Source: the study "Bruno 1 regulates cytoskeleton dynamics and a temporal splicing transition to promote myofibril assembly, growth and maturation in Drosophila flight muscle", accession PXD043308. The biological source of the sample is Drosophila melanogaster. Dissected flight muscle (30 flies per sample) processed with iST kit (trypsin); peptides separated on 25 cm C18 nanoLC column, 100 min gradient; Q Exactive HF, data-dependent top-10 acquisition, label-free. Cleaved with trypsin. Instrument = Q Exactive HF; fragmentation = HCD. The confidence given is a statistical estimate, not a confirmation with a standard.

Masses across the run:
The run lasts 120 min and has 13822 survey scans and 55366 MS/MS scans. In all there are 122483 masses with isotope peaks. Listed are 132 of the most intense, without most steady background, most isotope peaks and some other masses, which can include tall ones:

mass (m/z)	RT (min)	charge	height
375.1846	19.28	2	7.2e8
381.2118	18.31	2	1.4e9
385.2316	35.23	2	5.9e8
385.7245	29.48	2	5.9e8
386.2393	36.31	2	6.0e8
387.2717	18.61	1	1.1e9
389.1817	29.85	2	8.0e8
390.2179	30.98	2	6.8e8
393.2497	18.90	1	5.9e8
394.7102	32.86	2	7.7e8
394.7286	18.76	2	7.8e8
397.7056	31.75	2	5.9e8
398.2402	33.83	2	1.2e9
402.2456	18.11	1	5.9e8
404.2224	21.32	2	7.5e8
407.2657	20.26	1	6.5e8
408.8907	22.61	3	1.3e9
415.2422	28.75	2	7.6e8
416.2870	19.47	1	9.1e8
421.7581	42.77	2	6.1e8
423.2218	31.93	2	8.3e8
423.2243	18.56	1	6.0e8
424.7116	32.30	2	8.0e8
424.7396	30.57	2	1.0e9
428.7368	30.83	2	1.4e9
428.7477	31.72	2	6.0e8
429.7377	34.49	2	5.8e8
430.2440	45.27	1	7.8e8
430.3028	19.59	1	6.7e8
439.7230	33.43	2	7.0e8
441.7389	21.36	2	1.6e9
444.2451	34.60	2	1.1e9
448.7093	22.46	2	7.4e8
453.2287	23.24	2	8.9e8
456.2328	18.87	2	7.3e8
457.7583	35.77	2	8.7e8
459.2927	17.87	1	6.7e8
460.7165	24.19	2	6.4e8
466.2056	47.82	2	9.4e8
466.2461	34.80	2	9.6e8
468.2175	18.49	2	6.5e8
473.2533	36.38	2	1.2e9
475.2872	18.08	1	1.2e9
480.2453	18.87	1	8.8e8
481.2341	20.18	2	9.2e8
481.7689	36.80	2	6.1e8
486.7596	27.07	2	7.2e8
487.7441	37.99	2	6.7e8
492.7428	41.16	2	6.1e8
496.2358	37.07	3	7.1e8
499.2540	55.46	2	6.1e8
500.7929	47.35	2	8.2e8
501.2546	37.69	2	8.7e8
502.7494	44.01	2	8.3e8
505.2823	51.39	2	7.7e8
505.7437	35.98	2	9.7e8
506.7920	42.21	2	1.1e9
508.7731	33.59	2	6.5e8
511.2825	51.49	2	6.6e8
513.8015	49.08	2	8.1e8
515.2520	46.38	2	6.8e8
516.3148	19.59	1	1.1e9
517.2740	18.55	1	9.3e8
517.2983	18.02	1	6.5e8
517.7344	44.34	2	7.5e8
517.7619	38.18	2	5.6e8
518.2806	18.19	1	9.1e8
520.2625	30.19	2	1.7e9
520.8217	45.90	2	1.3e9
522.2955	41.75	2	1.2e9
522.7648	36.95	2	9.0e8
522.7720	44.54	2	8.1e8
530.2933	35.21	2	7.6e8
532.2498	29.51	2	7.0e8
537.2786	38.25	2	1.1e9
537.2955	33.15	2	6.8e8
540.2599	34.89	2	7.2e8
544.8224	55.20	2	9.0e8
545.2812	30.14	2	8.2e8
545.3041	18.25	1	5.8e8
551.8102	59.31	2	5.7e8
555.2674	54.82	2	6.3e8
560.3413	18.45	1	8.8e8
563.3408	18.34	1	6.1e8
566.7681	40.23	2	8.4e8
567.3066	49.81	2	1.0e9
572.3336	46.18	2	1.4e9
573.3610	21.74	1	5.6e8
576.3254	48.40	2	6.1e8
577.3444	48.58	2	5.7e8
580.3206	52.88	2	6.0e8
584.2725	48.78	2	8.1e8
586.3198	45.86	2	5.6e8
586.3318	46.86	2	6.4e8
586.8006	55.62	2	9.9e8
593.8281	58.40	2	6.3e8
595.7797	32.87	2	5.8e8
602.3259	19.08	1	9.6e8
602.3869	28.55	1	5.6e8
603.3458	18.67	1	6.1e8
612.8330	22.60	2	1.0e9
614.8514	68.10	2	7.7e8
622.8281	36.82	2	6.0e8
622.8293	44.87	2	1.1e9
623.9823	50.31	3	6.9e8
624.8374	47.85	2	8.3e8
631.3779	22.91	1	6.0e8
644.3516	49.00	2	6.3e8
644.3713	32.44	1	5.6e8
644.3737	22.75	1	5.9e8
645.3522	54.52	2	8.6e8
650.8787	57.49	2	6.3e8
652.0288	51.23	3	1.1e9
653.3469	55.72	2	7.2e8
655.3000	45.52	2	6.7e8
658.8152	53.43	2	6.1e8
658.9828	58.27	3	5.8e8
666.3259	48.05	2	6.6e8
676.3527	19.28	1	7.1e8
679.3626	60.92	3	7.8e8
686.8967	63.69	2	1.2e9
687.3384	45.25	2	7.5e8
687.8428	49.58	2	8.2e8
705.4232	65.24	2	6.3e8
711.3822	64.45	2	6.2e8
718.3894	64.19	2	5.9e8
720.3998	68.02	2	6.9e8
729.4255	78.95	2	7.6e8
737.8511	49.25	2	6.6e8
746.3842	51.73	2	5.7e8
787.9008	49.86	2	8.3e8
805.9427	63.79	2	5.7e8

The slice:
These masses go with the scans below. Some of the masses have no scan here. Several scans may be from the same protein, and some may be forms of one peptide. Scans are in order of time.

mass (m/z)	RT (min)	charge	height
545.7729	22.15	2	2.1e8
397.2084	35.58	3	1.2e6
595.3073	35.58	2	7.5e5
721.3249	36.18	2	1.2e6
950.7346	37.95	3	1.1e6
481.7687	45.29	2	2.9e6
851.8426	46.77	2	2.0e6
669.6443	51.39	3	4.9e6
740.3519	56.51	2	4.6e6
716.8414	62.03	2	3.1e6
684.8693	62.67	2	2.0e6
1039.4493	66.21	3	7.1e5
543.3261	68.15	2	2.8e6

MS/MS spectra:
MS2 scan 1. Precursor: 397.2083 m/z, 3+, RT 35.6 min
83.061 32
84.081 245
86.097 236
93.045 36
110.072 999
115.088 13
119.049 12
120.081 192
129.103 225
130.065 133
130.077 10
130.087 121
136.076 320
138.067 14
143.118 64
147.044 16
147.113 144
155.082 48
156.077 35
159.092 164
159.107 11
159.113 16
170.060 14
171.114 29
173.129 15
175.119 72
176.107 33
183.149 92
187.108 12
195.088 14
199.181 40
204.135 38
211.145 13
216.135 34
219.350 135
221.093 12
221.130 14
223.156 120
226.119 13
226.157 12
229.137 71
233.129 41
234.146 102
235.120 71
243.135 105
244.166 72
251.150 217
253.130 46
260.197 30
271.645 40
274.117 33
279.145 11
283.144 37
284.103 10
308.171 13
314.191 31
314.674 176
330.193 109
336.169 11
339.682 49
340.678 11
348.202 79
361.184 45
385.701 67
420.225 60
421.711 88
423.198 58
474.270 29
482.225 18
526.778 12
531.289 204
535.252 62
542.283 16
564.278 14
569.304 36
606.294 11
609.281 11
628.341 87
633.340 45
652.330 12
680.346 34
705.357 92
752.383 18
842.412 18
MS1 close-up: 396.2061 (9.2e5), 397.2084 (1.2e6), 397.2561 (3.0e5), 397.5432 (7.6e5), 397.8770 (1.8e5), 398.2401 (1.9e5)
Candidate sequences:
1. HPIHGIDWSK 99%
Peaks accounted for: 84.08 = imm. K-17 | 86.10 = imm. L/I | 110.07 = imm. H | 129.10 = y1-18 | 130.09 = y1-17 | 143.12 = internal-GI-28 | 147.11 = y1 | 159.09 = imm. W | 171.11 = internal-GI | 183.15 = internal-PI-28 | 195.09 = internal-HG | 211.15 = internal-PI | 216.14 = y2-18 | 223.16 = internal-IH-28 | 234.15 = y2 | 235.12 = b2 | 243.14 = b4^2 | 251.15 = internal-IH | 271.65 = b5^2 | 274.12 = internal-WS | 308.17 = internal-IHG | 330.19 = b3-18 | 348.20 = b3 | 385.70 = b7^2 | 420.23 = y3 | 421.71 = y7^2 | 423.20 = internal-HGID | 526.78 = y9^2 | 535.25 = y4 | 542.28 = b5 | 633.34 = internal-PIHGID | 705.36 = y6 | 752.38 = b7-18 | 842.41 = y7

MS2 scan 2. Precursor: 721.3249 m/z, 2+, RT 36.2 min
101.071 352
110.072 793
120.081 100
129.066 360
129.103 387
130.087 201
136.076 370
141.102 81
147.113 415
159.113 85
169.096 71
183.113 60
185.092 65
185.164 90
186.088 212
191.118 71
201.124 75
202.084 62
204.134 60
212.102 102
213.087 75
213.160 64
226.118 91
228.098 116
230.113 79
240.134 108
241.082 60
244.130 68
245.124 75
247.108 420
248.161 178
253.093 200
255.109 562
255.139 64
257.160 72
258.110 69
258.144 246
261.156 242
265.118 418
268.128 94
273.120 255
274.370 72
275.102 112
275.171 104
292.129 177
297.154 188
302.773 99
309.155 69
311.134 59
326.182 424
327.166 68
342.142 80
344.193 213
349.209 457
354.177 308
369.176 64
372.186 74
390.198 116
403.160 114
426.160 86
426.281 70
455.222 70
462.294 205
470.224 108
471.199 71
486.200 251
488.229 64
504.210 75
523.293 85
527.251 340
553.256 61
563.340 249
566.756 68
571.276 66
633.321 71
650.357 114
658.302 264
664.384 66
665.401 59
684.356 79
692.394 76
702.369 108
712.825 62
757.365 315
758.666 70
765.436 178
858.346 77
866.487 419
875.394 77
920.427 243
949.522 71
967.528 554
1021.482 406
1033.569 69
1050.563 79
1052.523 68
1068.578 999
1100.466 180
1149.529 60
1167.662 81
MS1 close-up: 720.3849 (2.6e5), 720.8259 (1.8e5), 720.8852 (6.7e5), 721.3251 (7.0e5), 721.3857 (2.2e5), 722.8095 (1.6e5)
Candidate sequences:
1. EYQTYVMHDQK 99%
Peaks accounted for: 101.07 = imm. Q | 110.07 = imm. H | 129.10 = y1-18 | 130.09 = y1-17 | 136.08 = imm. Y | 147.11 = y1 | 257.16 = y2-18 | 258.14 = y2-17 | 265.12 = a2 | 275.10 = b2-18 | 275.17 = y2 | 372.19 = y3-18 | 390.20 = y3 | 403.16 = b3-18 | 504.21 = b4-18 | 527.25 = y4 | 566.76 = y9-17^2 | 658.30 = y5 | 757.37 = y6 | 920.43 = y7 | 1021.48 = y8 | 1149.53 = y9

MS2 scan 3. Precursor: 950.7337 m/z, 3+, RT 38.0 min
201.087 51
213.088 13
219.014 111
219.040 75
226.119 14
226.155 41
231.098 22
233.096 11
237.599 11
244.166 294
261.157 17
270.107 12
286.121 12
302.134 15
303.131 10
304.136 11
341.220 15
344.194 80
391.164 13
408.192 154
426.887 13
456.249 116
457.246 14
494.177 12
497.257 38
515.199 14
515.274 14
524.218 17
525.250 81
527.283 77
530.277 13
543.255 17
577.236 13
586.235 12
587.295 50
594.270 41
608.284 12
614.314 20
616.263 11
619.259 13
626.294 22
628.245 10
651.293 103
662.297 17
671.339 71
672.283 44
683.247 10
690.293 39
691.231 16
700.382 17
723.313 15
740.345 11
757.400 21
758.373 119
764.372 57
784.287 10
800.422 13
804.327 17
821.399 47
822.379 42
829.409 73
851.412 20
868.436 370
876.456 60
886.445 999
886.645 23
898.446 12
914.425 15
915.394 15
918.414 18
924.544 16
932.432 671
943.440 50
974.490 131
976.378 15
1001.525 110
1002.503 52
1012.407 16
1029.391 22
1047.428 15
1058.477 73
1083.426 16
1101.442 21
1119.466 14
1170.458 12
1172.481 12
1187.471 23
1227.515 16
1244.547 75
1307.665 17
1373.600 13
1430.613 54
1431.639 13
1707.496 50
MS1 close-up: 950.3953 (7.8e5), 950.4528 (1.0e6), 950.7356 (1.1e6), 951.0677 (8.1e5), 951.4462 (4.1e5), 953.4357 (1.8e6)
Candidate sequences:
1. AETSTEENNAAATEGEGEDNASGSAPDPK with an M+1 precursor 99%
Peaks accounted for: 201.09 = b2 | 226.16 = y2-18 | 244.17 = y2 | 302.13 = b3 | 303.13 = internal-ASGS | 456.25 = y4 | 527.28 = y5 | 594.27 = y12^2 | 614.31 = y6 | 619.26 = b6 | 671.34 = y7 | 740.35 = y8-18 | 758.37 = y8 | 829.41 = y9 | 943.44 = y10 | 976.38 = b9 | 1047.43 = b10 | 1058.48 = y11 | 1101.44 = b11-17 | 1172.48 = b12-17 | 1227.52 = y13-17 | 1244.55 = y13 | 1373.60 = y14 | 1430.61 = y15

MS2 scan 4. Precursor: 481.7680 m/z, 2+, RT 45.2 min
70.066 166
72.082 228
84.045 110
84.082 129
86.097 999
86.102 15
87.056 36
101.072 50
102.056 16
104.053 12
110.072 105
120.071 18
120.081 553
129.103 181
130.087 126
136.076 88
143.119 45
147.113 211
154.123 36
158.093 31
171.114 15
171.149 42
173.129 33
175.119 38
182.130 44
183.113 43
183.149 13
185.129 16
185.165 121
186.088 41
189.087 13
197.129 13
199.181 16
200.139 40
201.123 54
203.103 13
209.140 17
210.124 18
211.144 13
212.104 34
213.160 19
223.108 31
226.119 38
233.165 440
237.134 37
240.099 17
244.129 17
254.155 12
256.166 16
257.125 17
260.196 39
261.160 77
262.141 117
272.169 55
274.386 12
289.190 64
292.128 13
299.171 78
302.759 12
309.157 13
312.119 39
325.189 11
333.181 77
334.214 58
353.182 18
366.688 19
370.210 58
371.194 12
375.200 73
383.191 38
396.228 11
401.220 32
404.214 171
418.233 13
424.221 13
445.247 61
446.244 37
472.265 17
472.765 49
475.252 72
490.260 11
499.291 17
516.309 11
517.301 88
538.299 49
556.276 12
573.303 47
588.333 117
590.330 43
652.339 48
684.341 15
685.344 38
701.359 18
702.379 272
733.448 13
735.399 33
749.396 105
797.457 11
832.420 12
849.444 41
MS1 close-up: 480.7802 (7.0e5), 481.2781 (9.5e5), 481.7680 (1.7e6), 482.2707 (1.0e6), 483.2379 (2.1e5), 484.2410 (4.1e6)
Candidate sequences:
1. LFNALAADK 99%
Peaks accounted for: 84.08 = imm. K-17 | 86.10 = imm. L/I | 87.06 = imm. N | 120.08 = imm. F | 129.10 = y1-18 | 130.09 = y1-17 | 147.11 = y1 | 158.09 = internal-NA-28 | 185.13 = internal-AL | 186.09 = internal-NA | 233.17 = a2 | 244.13 = y2-18 | 256.17 = internal-ALA | 261.16 = b2 | 262.14 = y2 | 299.17 = internal-NAL | 333.18 = y3 | 370.21 = internal-NALA | 371.19 = internal-LAAD | 375.20 = b3 | 404.21 = y4 | 446.24 = b4 | 472.77 = p-18^2 | 499.29 = y5-18 | 517.30 = y5 | 588.33 = y6 | 685.34 = y7-17 | 702.38 = y7 | 832.42 = y8-17 | 849.44 = y8

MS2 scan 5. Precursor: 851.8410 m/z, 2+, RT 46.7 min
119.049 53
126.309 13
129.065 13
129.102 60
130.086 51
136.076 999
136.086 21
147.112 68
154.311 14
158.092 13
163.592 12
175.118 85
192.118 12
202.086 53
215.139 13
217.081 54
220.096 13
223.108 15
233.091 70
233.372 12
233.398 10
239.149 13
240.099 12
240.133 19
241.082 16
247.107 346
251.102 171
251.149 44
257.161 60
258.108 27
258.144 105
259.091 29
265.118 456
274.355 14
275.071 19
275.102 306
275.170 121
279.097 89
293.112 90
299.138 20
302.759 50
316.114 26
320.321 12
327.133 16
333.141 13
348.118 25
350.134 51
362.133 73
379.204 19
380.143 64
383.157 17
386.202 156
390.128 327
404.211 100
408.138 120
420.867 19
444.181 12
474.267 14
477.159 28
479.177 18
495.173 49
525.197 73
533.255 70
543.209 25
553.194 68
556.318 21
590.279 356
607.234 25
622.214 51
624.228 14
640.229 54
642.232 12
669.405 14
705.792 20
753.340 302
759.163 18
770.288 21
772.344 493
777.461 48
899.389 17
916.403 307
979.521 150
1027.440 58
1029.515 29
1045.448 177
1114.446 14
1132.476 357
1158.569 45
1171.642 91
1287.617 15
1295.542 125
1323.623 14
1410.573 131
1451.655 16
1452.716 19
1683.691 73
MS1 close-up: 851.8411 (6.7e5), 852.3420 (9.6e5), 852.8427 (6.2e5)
Candidate sequences:
1. EYDYSEYYGQ(deam)EQK 99%
Peaks accounted for: 129.10 = y1-18 | 130.09 = y1-17 | 136.08 = imm. Y | 147.11 = y1 | 217.08 = internal-SE | 223.11 = internal-YS-28 | 233.09 = internal-YS-18 | 240.10 = internal-EQ-18 | 241.08 = internal-Q(deam)E-18 | 251.10 = internal-YS | 257.16 = y2-18 | 258.11 = internal-EQ | 258.14 = y2-17 | 259.09 = internal-Q(deam)E | 265.12 = a2 | 275.10 = b2-18 | 275.17 = y2 | 279.10 = internal-YD | 293.11 = b2 | 299.14 = internal-YY-28 | 316.11 = internal-GQ(deam)E | 327.13 = internal-YY | 350.13 = internal-YGQ(deam) | 380.14 = a3 | 386.20 = y3-18 | 390.13 = b3-18 | 404.21 = y3 | 408.14 = b3 | 479.18 = internal-YGQ(deam)E | 495.17 = internal-DYSE | 533.26 = y4 | 543.21 = internal-YSEY | 553.19 = b4-18 | 590.28 = y5 | 640.23 = b5-18 | 705.79 = y11^2 | 753.34 = y6 | 899.39 = y7-17 | 916.40 = y7 | 1027.44 = y8-18 | 1045.45 = y8 | 1132.48 = y9 | 1295.54 = y10 | 1410.57 = y11

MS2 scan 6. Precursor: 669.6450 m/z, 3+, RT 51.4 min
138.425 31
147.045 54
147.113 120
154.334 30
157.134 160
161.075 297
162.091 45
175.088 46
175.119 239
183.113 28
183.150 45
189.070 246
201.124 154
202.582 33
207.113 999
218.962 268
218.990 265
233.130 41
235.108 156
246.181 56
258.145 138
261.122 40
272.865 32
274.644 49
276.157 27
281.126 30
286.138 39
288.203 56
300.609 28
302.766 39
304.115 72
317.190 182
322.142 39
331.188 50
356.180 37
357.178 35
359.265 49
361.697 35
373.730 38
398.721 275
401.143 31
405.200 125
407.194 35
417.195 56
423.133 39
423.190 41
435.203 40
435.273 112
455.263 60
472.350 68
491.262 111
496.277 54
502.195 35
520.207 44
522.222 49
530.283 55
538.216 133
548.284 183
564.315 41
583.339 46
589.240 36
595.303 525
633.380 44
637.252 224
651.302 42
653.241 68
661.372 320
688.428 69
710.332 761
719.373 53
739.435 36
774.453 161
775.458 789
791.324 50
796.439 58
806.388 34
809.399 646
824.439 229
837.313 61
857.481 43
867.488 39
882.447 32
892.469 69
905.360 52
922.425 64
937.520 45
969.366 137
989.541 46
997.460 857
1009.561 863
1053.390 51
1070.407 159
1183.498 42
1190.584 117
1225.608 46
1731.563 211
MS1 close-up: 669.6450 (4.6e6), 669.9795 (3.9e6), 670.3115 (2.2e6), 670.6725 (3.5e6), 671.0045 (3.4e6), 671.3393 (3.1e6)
Candidate sequences: unassigned

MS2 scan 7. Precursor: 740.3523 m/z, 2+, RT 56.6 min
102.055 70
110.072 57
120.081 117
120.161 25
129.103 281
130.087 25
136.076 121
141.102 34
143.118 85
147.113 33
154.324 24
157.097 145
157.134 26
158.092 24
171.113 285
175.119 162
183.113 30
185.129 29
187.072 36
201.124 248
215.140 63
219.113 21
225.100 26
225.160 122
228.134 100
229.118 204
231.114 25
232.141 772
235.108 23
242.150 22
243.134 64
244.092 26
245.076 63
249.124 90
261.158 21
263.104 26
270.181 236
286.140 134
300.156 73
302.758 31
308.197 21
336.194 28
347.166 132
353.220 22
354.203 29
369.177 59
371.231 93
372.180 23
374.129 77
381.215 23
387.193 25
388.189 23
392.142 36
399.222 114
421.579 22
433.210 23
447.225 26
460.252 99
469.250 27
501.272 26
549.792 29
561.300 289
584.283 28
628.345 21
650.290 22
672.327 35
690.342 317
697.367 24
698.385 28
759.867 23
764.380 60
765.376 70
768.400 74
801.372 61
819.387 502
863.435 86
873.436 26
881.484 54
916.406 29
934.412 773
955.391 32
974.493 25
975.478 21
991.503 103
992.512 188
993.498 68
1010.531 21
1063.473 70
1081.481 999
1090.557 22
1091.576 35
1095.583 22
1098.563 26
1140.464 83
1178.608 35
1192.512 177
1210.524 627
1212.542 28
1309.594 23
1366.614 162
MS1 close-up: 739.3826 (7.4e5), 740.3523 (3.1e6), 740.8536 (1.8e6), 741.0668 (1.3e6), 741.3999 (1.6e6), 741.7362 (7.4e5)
Candidate sequences:
1. LGVEFDEETLDGR 99%
Peaks accounted for: 102.06 = imm. E | 120.08 = imm. F | 129.10 = internal-GV-28 | 143.12 = a2 | 157.10 = internal-GV | 158.09 = y1-17 | 171.11 = b2 | 175.12 = y1 | 201.12 = internal-VE-28 | 215.14 = internal-TL | 229.12 = internal-VE | 232.14 = y2 | 235.11 = internal-FD-28 | 245.08 = internal-DE | 263.10 = internal-FD | 270.18 = b3 | 286.14 = internal-GVE | 347.17 = y3 | 371.23 = a4 | 381.22 = b4-18 | 399.22 = b4 | 433.21 = internal-GVEF | 460.25 = y4 | 561.30 = y5 | 672.33 = y6-18 | 690.34 = y6 | 801.37 = y7-18 | 819.39 = y7 | 916.41 = y8-18 | 934.41 = y8 | 1063.47 = y9-18 | 1081.48 = y9 | 1192.51 = y10-18 | 1210.52 = y10 | 1309.59 = y11 | 1366.61 = y12

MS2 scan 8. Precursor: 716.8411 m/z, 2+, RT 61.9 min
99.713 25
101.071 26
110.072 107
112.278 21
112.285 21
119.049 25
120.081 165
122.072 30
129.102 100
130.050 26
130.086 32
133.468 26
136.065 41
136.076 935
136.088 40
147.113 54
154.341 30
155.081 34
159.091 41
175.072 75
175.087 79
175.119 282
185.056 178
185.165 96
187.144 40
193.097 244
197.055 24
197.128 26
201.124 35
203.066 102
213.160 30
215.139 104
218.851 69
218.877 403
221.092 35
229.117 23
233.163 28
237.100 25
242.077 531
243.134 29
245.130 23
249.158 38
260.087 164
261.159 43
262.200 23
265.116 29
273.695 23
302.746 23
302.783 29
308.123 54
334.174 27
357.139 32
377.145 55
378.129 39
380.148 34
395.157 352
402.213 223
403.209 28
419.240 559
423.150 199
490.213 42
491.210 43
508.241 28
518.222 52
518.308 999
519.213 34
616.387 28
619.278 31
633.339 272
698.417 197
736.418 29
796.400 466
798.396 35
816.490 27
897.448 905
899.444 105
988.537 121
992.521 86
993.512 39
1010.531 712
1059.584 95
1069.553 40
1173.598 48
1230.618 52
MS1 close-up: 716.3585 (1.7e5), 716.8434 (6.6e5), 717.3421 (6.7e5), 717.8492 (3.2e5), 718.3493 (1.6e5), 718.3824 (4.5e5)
Candidate sequences:
1. DSGYLTYDVPFR 99%
Peaks accounted for: 120.08 = imm. F | 136.08 = imm. Y | 175.07 = a2 | 175.12 = y1 | 185.06 = b2-18 | 187.14 = internal-LT-28 | 193.10 = internal-GY-28 | 197.13 = internal-VP | 203.07 = b2 | 215.14 = internal-LT | 221.09 = internal-GY | 242.08 = b3-18 | 245.13 = internal-PF | 260.09 = b3 | 265.12 = internal-TY | 308.12 = internal-SGY | 334.17 = internal-GYL | 380.15 = internal-TYD | 395.16 = a4 | 402.21 = y3-17 | 419.24 = y3 | 423.15 = b4 | 518.22 = b5-18 | 518.31 = y4 | 619.28 = b6-18 | 633.34 = y5 | 796.40 = y6 | 897.45 = y7 | 992.52 = y8-18 | 993.51 = y8-17 | 1010.53 = y8 | 1173.60 = y9 | 1230.62 = y10

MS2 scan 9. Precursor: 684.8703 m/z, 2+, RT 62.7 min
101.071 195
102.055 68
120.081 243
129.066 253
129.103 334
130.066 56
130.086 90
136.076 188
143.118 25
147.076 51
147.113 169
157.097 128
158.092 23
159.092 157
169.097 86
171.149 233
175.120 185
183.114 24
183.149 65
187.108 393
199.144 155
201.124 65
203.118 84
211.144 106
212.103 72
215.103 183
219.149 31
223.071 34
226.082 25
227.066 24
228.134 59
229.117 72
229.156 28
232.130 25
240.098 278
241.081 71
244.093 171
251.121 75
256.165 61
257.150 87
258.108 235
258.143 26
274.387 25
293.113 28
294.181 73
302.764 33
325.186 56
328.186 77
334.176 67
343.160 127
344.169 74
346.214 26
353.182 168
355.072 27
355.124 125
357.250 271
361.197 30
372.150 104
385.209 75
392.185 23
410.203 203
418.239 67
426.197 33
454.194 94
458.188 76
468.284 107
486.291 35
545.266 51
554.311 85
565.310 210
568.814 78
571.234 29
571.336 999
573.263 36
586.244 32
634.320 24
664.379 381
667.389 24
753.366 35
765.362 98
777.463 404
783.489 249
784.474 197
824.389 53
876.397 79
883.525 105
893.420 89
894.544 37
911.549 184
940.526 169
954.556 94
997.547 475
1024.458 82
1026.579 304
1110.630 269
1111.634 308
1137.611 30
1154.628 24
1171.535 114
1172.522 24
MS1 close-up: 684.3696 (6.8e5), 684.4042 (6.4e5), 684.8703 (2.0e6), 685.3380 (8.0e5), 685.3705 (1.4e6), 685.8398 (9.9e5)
Candidate sequences:
1. DVQDQVIPIWR 95%
Peaks accounted for: 101.07 = imm. Q | 158.09 = y1-17 | 159.09 = imm. W | 175.12 = y1 | 187.11 = a2 | 215.10 = b2 | 343.16 = b3 | 344.17 = y2-17 | 361.20 = y2 | 372.15 = internal-QDQ | 458.19 = b4 | 554.31 = y4-17 | 568.81 = y9-18^2 | 571.34 = y4 | 586.24 = b5 | 667.39 = y5-17 | 783.49 = y6 | 911.55 = y7 | 1026.58 = y8 | 1137.61 = y9-17 | 1154.63 = y9
Likely also present: VVFMQMNLMEK, charge 2, m/z 685.34; its peaks: 147.11 = y1 | 199.14 = b2 | 346.21 = b3 | 634.32 = y5 | 765.36 = y6 | 893.42 = y7 | 1024.46 = y8 | 1171.54 = y9

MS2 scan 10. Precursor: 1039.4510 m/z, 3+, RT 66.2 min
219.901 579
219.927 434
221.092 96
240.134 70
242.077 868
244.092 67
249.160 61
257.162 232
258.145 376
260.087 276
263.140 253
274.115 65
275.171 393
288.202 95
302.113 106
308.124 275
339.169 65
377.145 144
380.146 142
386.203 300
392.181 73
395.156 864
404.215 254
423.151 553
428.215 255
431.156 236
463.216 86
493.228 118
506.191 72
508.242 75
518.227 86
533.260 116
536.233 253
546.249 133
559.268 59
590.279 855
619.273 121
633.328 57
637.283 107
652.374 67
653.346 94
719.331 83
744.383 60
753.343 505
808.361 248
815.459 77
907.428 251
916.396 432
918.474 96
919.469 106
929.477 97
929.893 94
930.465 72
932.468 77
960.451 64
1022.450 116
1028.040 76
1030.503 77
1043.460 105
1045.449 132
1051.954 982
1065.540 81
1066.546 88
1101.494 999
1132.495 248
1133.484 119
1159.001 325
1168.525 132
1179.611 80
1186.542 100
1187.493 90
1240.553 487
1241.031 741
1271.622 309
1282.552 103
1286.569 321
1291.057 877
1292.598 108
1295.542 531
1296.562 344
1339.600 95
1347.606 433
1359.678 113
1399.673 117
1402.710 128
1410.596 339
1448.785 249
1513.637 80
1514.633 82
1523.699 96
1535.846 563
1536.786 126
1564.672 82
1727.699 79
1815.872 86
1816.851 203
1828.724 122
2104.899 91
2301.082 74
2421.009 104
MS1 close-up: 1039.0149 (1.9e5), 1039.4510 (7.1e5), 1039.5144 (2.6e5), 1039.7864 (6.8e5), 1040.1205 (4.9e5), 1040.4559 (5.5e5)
Against scan 5, this peptide measures about 1413.66 Da heavier. The peaks in common include scan 5's y2, y3, y4, y5, y6, y7, y8 and y10.
Candidate sequences:
1. DSGYLTYDVPFREYDYSEYYGQ(deam)EQK 99%
Peaks accounted for: 221.09 = internal-GY | 242.08 = b3-18 | 257.16 = y2-18 | 258.15 = y2-17 | 260.09 = b3 | 275.17 = y2 | 308.12 = internal-SGY | 380.15 = internal-TYD | 386.20 = y3-18 | 395.16 = a4 | 404.22 = y3 | 423.15 = b4 | 493.23 = internal-LTYD | 508.24 = a5 | 518.23 = b5-18 | 533.26 = y4 | 536.23 = b5 | 590.28 = y5 | 619.27 = b6-18 | 637.28 = b6 | 753.34 = y6 | 808.36 = internal-PFREYD | 916.40 = y7 | 929.89 = y14^2 | 1045.45 = y8 | 1051.95 = y16^2 | 1101.49 = y17^2 | 1159.00 = y18^2 | 1282.55 = y20-17^2 | 1291.06 = y20^2 | 1295.54 = y10 | 1347.61 = y21^2

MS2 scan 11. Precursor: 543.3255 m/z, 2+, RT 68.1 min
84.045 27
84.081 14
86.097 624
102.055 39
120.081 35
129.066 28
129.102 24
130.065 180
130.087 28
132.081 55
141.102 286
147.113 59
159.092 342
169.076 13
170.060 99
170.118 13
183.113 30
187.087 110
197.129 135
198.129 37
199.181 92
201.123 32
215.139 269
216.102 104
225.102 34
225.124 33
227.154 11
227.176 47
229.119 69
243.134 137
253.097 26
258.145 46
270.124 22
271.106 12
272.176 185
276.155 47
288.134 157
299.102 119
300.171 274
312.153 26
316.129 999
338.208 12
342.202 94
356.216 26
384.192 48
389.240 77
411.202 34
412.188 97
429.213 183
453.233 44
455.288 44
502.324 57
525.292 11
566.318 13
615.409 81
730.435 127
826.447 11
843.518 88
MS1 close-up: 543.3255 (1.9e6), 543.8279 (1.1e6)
Candidate sequences:
1. EILDLLLEK 99%
Peaks accounted for: 84.05 = imm. E-18 | 84.08 = imm. K-17 | 86.10 = imm. L/I | 102.06 = a1 | 129.10 = y1-18 | 130.09 = y1-17 | 147.11 = y1 | 215.14 = a2 | 225.12 = b2-18 | 243.13 = b2 | 258.15 = y2-18 | 276.16 = y2 | 338.21 = b3-18 | 342.20 = internal-ILD | 356.22 = b3 | 389.24 = y3 | 453.23 = b4-18 | 455.29 = internal-ILDL | 502.32 = y4 | 566.32 = b5-18 | 615.41 = y5 | 730.44 = y6 | 843.52 = y7

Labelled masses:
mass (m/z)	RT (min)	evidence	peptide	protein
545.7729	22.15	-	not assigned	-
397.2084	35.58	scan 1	HPIHGIDWSK	pHCl-1
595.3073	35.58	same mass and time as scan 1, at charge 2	HPIHGIDWSK	pHCl-1
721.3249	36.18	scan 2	EYQTYVMHDQK	VAChT
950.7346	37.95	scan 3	AETSTEENNAAATEGEGEDNASGSAPDPK with an M+1 precursor	mRpS18B
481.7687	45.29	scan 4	LFNALAADK	Spase25
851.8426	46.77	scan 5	EYDYSEYYGQ(deam)EQK	mRpS18B
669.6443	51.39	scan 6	not assigned	-
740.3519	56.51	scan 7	LGVEFDEETLDGR	fabp
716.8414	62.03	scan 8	DSGYLTYDVPFR	mRpS18B
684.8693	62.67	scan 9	DVQDQVIPIWR	VAChT
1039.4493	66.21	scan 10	DSGYLTYDVPFREYDYSEYYGQ(deam)EQK	mRpS18B
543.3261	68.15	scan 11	EILDLLLEK	pHCl-1

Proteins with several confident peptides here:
- Scans 1 and 11: 2 peptides of PH-sensitive chloride channel 1, isoform N (pHCl-1, M9PI70). These scans cover residues 321-330 and 339-347 of its 978 residues.
- Scans 2 and 9: 2 peptides of Vesicular acetylcholine transporter (VAChT, O17444). These scans cover residues 248-258 and 467-477 of its 578 residues.
- Scans 3, 5, 8 and 10: 4 peptides of Small ribosomal subunit protein mS40 (mRpS18B, Q9VIN9). These scans cover residues 33-61 and 177-201 of its 204 residues.